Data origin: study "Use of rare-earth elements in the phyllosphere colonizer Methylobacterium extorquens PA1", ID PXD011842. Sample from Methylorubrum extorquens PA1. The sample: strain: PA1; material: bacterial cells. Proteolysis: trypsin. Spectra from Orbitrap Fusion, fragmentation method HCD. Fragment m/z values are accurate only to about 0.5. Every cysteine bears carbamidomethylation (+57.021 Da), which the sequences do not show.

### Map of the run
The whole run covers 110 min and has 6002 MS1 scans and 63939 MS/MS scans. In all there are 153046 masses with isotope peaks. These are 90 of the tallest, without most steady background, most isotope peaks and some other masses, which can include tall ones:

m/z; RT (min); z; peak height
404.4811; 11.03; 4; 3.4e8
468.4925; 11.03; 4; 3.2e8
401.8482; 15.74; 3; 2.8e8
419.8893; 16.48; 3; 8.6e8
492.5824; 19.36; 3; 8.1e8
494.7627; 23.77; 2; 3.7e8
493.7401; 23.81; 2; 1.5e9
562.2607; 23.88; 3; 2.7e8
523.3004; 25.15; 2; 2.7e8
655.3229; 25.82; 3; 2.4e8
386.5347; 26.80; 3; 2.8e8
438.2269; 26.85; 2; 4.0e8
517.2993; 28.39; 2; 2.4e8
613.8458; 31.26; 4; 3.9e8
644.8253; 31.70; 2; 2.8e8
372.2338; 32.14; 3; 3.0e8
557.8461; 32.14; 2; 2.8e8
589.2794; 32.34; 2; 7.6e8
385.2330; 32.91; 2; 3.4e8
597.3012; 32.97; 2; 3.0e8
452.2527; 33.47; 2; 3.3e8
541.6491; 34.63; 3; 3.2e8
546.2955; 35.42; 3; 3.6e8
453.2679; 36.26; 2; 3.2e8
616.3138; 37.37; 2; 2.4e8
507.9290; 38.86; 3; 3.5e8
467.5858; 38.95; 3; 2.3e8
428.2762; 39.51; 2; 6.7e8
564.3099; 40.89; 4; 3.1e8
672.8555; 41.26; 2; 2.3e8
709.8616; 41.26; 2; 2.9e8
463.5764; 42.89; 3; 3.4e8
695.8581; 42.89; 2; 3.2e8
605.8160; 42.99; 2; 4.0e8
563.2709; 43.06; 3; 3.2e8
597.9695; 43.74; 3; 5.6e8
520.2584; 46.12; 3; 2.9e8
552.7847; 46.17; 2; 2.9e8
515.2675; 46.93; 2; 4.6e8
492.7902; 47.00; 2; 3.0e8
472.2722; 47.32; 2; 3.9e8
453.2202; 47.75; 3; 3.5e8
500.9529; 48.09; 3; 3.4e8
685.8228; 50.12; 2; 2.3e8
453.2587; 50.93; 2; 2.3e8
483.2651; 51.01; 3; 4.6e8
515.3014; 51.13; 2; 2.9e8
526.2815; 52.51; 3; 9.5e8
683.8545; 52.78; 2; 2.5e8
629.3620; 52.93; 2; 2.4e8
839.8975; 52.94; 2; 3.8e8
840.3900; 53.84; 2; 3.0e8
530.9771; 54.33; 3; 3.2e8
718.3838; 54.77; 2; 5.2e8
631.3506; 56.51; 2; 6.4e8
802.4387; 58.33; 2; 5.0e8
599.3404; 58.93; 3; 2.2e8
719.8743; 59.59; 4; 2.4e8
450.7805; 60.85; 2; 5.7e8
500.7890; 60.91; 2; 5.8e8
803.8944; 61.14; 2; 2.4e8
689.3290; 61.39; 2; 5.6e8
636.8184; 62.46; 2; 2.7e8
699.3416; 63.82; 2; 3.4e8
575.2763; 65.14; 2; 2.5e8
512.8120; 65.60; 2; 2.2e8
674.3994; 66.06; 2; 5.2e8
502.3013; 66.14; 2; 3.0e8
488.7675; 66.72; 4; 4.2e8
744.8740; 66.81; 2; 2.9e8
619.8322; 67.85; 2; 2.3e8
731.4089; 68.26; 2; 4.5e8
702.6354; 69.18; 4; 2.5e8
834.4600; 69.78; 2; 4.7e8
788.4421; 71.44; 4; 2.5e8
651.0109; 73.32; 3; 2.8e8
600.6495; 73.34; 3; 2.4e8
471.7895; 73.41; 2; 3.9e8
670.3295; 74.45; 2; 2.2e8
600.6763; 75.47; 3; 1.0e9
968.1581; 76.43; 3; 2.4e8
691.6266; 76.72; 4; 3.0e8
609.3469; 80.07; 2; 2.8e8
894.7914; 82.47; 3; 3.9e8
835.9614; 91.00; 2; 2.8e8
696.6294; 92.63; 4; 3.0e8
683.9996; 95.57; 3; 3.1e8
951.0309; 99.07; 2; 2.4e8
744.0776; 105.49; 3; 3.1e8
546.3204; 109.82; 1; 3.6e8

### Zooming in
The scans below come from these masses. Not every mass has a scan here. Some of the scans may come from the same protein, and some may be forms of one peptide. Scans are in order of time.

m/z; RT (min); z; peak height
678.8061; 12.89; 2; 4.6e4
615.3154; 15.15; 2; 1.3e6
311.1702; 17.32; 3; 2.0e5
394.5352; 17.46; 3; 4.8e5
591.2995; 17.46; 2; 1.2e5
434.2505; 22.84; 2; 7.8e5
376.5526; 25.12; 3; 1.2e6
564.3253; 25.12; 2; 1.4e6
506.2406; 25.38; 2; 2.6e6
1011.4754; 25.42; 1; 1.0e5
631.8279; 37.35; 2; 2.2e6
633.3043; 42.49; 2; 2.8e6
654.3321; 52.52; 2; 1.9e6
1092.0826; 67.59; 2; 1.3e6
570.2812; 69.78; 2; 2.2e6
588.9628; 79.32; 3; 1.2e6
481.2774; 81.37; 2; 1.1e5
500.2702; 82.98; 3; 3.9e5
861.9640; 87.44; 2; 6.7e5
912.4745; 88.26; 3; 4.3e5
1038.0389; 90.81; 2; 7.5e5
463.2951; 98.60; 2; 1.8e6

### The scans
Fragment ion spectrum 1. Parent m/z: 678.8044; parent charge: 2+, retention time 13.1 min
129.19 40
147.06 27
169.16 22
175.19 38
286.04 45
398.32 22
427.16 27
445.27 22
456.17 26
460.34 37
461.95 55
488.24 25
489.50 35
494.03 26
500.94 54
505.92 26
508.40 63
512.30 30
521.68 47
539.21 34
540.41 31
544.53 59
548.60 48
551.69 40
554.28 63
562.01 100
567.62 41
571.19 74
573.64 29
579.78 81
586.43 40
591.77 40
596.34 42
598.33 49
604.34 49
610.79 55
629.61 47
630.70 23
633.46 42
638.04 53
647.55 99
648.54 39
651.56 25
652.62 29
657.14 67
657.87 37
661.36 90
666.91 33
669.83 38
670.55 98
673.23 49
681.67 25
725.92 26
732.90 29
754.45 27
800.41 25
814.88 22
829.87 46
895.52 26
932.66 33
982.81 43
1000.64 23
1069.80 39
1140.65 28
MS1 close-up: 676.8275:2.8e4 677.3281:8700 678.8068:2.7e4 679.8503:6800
Assignments: none
Peptide matches: unknown

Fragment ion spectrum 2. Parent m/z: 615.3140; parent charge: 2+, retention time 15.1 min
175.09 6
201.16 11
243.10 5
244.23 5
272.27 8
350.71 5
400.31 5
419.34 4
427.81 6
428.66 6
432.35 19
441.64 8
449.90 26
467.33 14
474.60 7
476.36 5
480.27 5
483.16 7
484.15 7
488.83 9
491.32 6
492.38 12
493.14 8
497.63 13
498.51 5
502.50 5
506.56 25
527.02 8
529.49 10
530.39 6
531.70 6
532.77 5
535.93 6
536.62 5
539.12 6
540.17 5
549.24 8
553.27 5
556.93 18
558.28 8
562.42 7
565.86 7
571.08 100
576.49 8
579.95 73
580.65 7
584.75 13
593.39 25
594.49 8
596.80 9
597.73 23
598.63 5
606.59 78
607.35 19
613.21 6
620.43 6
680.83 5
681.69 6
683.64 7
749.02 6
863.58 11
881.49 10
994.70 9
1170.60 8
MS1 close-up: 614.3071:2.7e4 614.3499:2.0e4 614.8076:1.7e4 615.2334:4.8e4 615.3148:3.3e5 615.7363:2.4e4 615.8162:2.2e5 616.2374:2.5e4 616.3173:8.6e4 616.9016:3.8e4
Assignments: none
Peptide matches: no peptide assigned

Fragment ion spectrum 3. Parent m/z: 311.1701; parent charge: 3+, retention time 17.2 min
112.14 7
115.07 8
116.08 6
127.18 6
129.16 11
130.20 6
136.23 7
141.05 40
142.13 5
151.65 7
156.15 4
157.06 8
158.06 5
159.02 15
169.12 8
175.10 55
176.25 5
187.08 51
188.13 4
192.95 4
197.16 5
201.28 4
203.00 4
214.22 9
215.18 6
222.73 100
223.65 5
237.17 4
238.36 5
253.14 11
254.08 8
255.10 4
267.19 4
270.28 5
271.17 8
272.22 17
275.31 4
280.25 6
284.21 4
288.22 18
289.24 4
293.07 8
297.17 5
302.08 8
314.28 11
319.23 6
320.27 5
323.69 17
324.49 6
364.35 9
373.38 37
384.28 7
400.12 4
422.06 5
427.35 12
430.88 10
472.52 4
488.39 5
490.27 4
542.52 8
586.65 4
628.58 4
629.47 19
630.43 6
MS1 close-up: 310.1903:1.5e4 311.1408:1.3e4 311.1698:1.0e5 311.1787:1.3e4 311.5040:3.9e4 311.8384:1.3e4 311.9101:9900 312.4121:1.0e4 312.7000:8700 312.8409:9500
Assignments: none
Peptide matches: no peptide assigned

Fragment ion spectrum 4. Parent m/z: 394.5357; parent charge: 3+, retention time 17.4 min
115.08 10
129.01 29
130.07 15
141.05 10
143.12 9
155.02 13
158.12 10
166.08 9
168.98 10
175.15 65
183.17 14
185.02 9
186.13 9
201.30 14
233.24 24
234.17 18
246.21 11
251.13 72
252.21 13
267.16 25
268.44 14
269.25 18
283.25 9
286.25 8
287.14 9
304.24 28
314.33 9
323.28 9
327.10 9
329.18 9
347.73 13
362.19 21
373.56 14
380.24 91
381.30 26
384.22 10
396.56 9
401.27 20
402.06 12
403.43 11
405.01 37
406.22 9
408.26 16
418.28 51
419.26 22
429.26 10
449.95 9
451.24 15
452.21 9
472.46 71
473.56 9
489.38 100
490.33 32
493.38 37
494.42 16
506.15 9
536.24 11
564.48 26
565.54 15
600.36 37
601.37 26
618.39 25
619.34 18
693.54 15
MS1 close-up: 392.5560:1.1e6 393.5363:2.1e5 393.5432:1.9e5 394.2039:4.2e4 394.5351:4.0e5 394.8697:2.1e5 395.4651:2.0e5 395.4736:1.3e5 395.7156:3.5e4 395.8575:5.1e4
Assignments:
y1 +R	175.15
y2 +E	304.24
y3 +N	418.28
y4 +A	489.38
y5 +E	618.39
b2 +LH	251.13
b3 +E	380.24
b4 +L	493.38
b5 +A	564.48
y1-17	158.12
y2-18	286.25
y3-17	401.27
b2-18	233.24
b3 iso1	381.30
y4 iso1	490.33
b4 iso1	494.42
Peptide matches:
- LHELAEANER | 99%
From: histidine kinase (TK0001_1352, A0A2N9AKS2, Methylorubrum extorquens)

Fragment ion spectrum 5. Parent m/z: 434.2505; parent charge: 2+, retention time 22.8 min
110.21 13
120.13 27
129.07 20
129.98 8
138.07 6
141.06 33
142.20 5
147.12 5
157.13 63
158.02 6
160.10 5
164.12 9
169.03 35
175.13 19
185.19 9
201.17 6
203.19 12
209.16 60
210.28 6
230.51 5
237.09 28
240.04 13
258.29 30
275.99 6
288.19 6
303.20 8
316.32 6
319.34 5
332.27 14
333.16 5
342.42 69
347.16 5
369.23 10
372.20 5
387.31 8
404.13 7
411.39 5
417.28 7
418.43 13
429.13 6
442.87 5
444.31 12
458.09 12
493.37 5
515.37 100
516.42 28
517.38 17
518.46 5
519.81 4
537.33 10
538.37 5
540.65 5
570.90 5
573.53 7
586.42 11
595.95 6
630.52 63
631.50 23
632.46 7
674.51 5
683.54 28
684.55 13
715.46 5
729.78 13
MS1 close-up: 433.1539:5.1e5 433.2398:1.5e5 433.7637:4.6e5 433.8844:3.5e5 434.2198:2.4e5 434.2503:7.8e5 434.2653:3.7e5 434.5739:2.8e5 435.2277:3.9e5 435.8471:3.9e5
Assignments:
y1 +K	147.12
y4 +AAE	418.43
y5 +P	515.37
y6 +A	586.42
y7 +P	683.54
y7^2	342.42
b2 +AI	185.19
a2	157.13
y2-18 or y5^2	258.29
y5 iso1	516.42
y7 iso1	684.55
Peptide matches:
- AIPAPAAEK | 95%
From: Putative pH adaptation potassium efflux system components A and B (TK0001_0683, A0A2N9AIU6, Methylorubrum extorquens)

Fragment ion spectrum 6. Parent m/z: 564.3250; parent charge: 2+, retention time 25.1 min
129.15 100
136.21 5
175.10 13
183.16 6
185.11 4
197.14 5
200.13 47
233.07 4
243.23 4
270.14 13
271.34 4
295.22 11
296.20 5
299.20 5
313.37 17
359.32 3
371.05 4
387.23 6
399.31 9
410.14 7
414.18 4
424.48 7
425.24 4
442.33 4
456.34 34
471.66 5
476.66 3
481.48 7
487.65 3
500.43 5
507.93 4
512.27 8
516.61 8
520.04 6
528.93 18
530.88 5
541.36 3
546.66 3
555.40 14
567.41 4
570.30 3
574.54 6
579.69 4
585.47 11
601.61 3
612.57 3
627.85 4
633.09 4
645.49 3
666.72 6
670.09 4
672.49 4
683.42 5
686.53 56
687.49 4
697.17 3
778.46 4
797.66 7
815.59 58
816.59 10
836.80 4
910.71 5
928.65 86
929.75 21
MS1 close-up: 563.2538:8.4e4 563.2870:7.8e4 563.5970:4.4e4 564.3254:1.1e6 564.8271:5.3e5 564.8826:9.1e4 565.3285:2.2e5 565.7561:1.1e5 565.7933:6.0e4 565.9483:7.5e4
Assignments:
y1 +R	175.10
y3 +AL	359.32
y4 +P	456.34
y5 +E	585.47
y6 +T	686.53
y7 +E	815.59
y8 +L	928.65
y9^2 +K	528.93
b2 +AK	200.13
b3 +L	313.37
b4 +E	442.33
b6 +TE	672.49
y5-18	567.41
y7-18^2	399.31
y8-18	910.71
b2-17	183.16
b3-18	295.22
b4-18	424.48
prec-18^2	555.40
y6 iso1	687.49
y7 iso1	816.59
y8 iso1	929.75
Peptide matches:
- AKLETEPALR | 99%
From: Beta-lactamase (Mchl_4865, B7KSG2, Methylorubrum extorquens)

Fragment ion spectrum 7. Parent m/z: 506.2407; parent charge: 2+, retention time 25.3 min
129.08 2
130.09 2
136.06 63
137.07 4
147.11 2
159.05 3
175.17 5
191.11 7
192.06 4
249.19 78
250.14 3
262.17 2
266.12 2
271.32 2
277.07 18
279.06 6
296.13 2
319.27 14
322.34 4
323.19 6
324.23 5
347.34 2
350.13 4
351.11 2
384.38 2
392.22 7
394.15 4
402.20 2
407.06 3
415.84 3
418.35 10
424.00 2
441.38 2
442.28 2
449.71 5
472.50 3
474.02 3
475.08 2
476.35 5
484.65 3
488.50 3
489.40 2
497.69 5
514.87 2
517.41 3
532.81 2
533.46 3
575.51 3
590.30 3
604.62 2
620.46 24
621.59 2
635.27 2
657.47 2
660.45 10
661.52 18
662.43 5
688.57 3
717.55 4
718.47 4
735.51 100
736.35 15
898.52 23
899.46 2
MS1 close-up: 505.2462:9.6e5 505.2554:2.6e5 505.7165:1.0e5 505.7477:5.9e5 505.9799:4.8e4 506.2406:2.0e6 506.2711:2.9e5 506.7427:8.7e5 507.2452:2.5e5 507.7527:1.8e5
Assignments:
y1 +R	175.17
y3 +GS	319.27
y4 +V	418.35
y6 +DS	620.46
y7 +D	735.51
y8 +Y	898.52
b2 +LY	277.07
b3 +D	392.22
a2	249.19
imm(Y)	136.06
y6 iso1	621.59
y7 iso1	736.35
y8 iso1	899.46
Peptide matches:
- LYDDSVGSR | 99%
From: Beta-lactamase (Mchl_4865, B7KSG2, Methylorubrum extorquens)

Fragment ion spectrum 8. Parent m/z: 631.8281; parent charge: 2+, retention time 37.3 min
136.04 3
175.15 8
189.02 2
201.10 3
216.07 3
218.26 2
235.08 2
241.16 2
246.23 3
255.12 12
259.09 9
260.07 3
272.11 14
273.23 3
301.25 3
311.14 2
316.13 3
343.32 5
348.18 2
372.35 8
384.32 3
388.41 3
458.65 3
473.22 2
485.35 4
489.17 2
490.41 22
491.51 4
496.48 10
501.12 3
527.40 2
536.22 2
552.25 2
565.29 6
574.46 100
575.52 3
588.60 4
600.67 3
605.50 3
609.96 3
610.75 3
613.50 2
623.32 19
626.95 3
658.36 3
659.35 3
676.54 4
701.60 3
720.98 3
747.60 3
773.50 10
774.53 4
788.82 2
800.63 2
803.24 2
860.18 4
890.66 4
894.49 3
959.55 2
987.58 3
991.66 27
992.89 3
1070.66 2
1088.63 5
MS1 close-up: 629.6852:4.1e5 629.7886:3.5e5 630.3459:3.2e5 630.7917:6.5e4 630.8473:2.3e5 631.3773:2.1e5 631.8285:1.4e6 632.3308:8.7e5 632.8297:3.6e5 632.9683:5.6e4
Assignments:
y1 +R	175.15
y4 +TIT	490.41
y5 +D	605.50
y6 +A	676.54
y7 +A	747.60
y8 +F	894.49
y9 +P	991.66
y9^2	496.48
y10^2 +R	574.46
b2 +DR	272.11
b6	658.36
b7 +D	773.50
b9 +TI	987.58
b10 +T	1088.63
y3-17	372.35
b2-17	255.12
b10-18	1070.66
y4 iso1	491.51
b7 iso1	774.53
Peptide matches:
- DRPFAADTITR | 99%
From: Beta-lactamase (Mchl_4865, B7KSG2, Methylorubrum extorquens)

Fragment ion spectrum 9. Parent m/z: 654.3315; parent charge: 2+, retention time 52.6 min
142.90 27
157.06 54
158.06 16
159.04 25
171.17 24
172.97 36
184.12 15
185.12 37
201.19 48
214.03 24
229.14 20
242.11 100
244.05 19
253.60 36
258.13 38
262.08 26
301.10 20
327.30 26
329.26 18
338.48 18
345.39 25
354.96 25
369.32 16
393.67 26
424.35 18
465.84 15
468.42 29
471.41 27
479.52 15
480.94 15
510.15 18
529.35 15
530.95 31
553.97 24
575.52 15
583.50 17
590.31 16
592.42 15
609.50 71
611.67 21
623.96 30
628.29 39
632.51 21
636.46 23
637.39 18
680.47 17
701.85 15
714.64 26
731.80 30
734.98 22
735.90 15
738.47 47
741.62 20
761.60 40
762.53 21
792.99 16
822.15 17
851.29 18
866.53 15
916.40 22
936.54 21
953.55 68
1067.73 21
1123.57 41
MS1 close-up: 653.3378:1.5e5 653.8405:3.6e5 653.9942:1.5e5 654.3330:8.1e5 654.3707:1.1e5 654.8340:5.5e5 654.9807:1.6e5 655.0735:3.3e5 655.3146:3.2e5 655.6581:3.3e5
Assignments:
y2 +SR	262.08
y5 +EFA	609.50
y6 +E	738.47
y7 +Q	866.53
y8 +S	953.55
y10 +GL	1123.57
b2 +AL	185.12
b3 +G	242.11
b5-18	424.35
a2	157.06
a3	214.03
a4	327.30
Peptide matches:
- ALGLSQEEFASR | 90%
From: Transcriptional regulator, XRE family (Mchl_1765, B7KUC3, Methylorubrum extorquens)

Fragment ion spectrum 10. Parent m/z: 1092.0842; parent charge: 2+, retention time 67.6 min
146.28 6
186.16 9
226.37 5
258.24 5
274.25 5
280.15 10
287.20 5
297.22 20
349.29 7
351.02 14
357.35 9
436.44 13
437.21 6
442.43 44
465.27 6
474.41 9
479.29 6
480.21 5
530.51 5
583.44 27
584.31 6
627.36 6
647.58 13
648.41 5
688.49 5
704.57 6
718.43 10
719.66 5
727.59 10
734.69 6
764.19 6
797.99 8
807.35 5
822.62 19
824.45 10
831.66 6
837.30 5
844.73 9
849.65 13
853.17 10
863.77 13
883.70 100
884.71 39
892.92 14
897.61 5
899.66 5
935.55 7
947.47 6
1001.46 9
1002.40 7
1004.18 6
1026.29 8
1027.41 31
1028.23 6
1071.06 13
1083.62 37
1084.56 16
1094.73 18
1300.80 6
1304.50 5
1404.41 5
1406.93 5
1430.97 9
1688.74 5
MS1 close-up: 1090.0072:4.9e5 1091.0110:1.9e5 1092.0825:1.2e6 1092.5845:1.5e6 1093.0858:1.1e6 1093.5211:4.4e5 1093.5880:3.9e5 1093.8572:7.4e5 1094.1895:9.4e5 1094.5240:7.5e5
Assignments: none
Peptide matches: none found

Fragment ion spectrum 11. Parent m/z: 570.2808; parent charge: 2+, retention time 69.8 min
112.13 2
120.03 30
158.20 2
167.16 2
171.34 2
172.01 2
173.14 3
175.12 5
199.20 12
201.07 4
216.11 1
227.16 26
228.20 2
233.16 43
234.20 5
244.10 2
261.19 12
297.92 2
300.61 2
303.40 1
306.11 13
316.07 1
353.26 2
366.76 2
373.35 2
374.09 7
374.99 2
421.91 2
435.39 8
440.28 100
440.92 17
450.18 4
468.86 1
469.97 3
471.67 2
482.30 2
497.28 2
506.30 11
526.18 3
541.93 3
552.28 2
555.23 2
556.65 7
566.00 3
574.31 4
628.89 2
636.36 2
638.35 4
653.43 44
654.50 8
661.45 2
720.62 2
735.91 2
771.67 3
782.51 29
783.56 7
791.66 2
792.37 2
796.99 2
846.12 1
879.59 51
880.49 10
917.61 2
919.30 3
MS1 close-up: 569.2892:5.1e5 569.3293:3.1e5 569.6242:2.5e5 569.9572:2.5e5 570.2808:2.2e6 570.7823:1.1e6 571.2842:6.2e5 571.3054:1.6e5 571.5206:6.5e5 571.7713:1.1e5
Assignments:
y1 +R	175.12
y2 +M	306.11
y3 +E	435.39
y4 +A	506.30
y5 +F	653.43
y6 +E	782.51
y7 +P	879.59
y7^2	440.28
b2 +FL	261.19
y1-17	158.20
a2	233.16
y5 iso1	654.50
y6 iso1	783.56
y7 iso1	880.49
Peptide matches:
- FLPEFAEMR | 99%
From: Beta-lactamase (Mchl_4865, B7KSG2, Methylorubrum extorquens)

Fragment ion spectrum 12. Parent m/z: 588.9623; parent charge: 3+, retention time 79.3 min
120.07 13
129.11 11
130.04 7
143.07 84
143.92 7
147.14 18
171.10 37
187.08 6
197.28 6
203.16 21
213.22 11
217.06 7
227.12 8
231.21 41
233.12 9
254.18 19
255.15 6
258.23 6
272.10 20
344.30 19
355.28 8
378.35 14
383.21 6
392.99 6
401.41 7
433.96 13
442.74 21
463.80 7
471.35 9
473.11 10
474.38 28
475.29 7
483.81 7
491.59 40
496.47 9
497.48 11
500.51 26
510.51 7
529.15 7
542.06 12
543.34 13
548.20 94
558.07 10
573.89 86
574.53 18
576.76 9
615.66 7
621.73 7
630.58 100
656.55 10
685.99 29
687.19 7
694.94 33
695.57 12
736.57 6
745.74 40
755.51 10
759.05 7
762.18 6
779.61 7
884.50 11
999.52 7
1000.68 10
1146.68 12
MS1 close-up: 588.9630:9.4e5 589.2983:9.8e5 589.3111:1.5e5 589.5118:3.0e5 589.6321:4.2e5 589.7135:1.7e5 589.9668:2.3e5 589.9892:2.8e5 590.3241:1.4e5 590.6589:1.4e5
Assignments: none
Peptide matches: not identified

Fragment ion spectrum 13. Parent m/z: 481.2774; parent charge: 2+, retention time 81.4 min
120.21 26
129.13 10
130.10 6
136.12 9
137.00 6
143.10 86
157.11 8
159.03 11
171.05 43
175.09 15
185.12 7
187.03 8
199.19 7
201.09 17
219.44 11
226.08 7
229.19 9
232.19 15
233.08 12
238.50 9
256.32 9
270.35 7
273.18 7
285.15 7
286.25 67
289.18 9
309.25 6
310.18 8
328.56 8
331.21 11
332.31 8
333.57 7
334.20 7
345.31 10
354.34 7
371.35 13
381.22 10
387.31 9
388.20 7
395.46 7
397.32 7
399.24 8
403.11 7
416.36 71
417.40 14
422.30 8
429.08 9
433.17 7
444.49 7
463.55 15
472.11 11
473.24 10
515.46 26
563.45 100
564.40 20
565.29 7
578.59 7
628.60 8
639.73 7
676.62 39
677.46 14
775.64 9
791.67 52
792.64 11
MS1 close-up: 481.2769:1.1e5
Assignments:
y1 +R	175.09
y2 +G	232.19
y3 +L	345.31
y4 +A	416.36
y5 +F	563.45
y6 +L	676.62
y7 +D	791.67
b2 +GL	171.05
b3 +D	286.25
y1-18	157.11
b4-18	381.22
a2	143.10
a4	371.35
imm(F)	120.21
y4 iso1	417.40
y5 iso1	564.40
y6 iso1	677.46
y7 iso1	792.64
Peptide matches:
- GLDLFALGR | 99%
From: Putative pH adaptation potassium efflux system components A and B (TK0001_0683, A0A2N9AIU6, Methylorubrum extorquens)

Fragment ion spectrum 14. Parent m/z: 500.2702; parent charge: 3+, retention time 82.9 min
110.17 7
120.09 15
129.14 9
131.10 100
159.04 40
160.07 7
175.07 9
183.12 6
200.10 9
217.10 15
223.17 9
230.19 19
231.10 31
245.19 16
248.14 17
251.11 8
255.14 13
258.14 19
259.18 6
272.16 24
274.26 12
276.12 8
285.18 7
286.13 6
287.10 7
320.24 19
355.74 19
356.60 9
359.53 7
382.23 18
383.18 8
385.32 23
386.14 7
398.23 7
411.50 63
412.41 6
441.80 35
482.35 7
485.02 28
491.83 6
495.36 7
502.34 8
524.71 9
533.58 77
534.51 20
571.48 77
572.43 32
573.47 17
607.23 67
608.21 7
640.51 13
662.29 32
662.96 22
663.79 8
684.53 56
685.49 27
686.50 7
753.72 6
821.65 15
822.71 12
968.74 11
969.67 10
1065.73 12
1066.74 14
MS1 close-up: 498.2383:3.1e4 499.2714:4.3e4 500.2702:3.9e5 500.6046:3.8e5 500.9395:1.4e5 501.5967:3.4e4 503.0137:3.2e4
Assignments:
y1 +R	175.07
y2 +P	272.16
y3 +L	385.32
y4 +W	571.48
y5 +I	684.53
y6 +H	821.65
y6^2	411.50
y7 +F	968.74
y7^2	485.02
y8 +P	1065.73
y8^2	533.58
y9^2 +F	607.23
b3 +SAQ	287.10
b11^2	662.96
y2-17	255.14
a2	131.10
imm(H)	110.17
imm(F)	120.09
y3 iso1	386.14
y4 iso1	572.43
y5 iso1	685.49
Peptide matches:
- SAQFPFHIWLPR | 99%
From: Putative pH adaptation potassium efflux system components A and B (TK0001_0683, A0A2N9AIU6, Methylorubrum extorquens)

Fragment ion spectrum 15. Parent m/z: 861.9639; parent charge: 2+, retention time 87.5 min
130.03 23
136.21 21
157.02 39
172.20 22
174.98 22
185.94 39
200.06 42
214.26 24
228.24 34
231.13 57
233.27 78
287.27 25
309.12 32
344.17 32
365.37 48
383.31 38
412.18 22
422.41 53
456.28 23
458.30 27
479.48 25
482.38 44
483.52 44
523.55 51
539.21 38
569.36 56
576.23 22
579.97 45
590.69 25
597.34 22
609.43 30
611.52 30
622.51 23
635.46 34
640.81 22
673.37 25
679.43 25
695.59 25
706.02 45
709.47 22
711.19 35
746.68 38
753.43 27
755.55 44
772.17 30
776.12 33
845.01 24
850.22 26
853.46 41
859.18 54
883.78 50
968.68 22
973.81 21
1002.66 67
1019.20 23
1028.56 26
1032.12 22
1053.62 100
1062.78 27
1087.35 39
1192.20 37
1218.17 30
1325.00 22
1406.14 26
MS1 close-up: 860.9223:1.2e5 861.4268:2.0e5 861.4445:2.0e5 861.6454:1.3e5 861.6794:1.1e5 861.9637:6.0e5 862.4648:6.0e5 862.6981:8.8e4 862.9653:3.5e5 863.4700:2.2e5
Assignments:
y3 +FAK	365.37
y4 +G	422.41
y5 +F	569.36
y8 +SQV	883.78
y10 +GL	1053.62
y13 +TGL	1325.00
y15^2 +QG	755.55
b2 +GV	157.02
b3 +G	214.26
y1-17	130.03
b6-18	482.38
b7-18	539.21
b9-18	709.47
Peptide matches:
- GVGQGTGLGLSQVFGFAK | 90%
From: histidine kinase (TK0001_1352, A0A2N9AKS2, Methylorubrum extorquens)

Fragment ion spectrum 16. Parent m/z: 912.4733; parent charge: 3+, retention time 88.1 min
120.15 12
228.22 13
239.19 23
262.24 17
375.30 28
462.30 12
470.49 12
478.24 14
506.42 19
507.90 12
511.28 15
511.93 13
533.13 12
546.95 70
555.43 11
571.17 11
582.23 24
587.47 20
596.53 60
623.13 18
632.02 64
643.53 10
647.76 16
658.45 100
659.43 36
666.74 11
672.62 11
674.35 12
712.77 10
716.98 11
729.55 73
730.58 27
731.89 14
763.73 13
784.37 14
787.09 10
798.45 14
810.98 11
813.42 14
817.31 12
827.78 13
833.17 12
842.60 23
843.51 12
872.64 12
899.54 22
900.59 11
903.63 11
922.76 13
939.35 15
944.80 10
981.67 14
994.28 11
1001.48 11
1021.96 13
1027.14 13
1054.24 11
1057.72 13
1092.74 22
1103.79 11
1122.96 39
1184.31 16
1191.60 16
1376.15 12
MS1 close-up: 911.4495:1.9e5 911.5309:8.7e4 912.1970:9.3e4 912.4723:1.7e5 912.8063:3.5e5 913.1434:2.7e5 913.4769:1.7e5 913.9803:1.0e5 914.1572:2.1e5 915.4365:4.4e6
Assignments:
y2 +SR	262.24
y3 +L	375.30
y6 +PAD	658.45
y7 +A	729.55
y8 +I	842.60
y9 +G	899.54
y11 +GT	1057.72
b2 +TH	239.19
b5 +PAV	506.42
b10^2	511.28
b11 +A	1092.74
b11^2	546.95
b12^2 +V	596.53
b13^2 +A	632.02
b15^2 +IS	731.89
imm(F)	120.15
y6 iso1	659.43
y7 iso1	730.58
y8 iso1	843.51
y9 iso1	900.59
Peptide matches:
- THPAVPGDFVAVAISDTGTGIAPADLSR | 99%
From: histidine kinase (TK0001_1352, A0A2N9AKS2, Methylorubrum extorquens)

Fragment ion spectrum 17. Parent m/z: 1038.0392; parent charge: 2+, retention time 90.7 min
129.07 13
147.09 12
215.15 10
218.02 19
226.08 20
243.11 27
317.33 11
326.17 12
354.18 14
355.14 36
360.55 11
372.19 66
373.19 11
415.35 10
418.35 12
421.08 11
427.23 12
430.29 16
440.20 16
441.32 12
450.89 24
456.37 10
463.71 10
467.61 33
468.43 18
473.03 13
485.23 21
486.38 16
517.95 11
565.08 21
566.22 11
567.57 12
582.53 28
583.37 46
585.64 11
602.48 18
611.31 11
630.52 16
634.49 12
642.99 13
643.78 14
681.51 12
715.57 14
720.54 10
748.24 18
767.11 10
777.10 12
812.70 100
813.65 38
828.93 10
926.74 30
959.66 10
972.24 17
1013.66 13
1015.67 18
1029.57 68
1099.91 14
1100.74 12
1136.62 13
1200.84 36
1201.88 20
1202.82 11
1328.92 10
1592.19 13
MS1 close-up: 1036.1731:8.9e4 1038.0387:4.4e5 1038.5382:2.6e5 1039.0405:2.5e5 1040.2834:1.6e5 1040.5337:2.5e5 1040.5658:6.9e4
Assignments:
y1 +K	147.09
y2 +A	218.02
y3 +V	317.33
y4 +L	430.29
y6 +GD	602.48
y7 +L	715.57
y8 +P	812.70
y9^2 +V	456.37
y12 +TST	1200.84
y13 +Q	1328.92
b2 +QN	243.11
b3 +E	372.19
b4 +I	485.23
y1-18	129.07
b2-17	226.08
b3-18	354.18
b3-17	355.14
b5-17	583.37
a2	215.15
b3 iso1	373.19
y8 iso1	813.65
y12 iso1	1201.88
Peptide matches:
- QNEIDFQTSTVPLGDLVAK | 99%
From: Beta-lactamase (Mchl_4865, B7KSG2, Methylorubrum extorquens)

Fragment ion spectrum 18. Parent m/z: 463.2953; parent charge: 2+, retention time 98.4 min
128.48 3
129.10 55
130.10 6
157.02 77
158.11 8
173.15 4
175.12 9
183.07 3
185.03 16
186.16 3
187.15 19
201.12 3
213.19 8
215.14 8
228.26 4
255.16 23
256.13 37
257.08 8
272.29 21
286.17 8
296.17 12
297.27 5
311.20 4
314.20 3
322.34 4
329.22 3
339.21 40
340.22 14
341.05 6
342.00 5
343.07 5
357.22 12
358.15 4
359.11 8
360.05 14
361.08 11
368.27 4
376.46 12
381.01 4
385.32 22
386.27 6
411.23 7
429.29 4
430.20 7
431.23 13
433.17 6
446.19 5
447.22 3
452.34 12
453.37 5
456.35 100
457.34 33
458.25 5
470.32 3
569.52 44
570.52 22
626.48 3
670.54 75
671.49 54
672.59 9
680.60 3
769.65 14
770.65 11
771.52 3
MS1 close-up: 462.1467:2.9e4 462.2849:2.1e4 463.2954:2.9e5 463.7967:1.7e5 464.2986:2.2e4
Assignments: none
Peptide matches: none found

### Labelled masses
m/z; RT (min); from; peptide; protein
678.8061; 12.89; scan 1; not assigned; -
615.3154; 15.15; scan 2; not assigned; -
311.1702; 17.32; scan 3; not assigned; -
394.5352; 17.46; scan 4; LHELAEANER; histidine kinase (A0A2N9AKS2)
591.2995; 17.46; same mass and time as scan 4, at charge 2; LHELAEANER; histidine kinase (A0A2N9AKS2)
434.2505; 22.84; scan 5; AIPAPAAEK; Putative pH adaptation potassium efflux system components A and B (A0A2N9AIU6)
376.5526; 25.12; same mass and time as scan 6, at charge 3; AKLETEPALR; Beta-lactamase (B7KSG2)
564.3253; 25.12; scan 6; AKLETEPALR; Beta-lactamase (B7KSG2)
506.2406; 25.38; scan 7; LYDDSVGSR; Beta-lactamase (B7KSG2)
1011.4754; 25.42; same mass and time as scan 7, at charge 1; LYDDSVGSR; Beta-lactamase (B7KSG2)
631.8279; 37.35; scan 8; DRPFAADTITR; Beta-lactamase (B7KSG2)
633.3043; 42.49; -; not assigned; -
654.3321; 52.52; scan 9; ALGLSQEEFASR; Transcriptional regulator, XRE family (B7KUC3)
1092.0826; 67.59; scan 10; not assigned; -
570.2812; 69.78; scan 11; FLPEFAEMR; Beta-lactamase (B7KSG2)
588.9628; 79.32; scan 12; not assigned; -
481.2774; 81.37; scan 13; GLDLFALGR; Putative pH adaptation potassium efflux system components A and B (A0A2N9AIU6)
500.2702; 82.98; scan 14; SAQFPFHIWLPR; Putative pH adaptation potassium efflux system components A and B (A0A2N9AIU6)
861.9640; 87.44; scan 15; GVGQGTGLGLSQVFGFAK; histidine kinase (A0A2N9AKS2)
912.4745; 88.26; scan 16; THPAVPGDFVAVAISDTGTGIAPADLSR; histidine kinase (A0A2N9AKS2)
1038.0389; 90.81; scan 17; QNEIDFQTSTVPLGDLVAK; Beta-lactamase (B7KSG2)
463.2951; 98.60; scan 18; not assigned; -

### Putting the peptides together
- Scans 4, 15 and 16: 3 peptides of histidine kinase (TK0001_1352, A0A2N9AKS2, Methylorubrum extorquens). These scans cover residues 193-202, 381-408 and 418-435 of its 604 residues.
- Scans 5, 13 and 14: 3 peptides of Putative pH adaptation potassium efflux system components A and B (TK0001_0683, A0A2N9AIU6, Methylorubrum extorquens). These scans cover residues 225-236, 597-605 and 689-697 of its 979 residues.
- Scans 6, 7, 8, 11 and 17: 5 peptides of Beta-lactamase (Mchl_4865, B7KSG2, Methylorubrum extorquens). These scans cover residues 60-70, 101-109, 117-126, 156-174 and 252-260 of its 405 residues.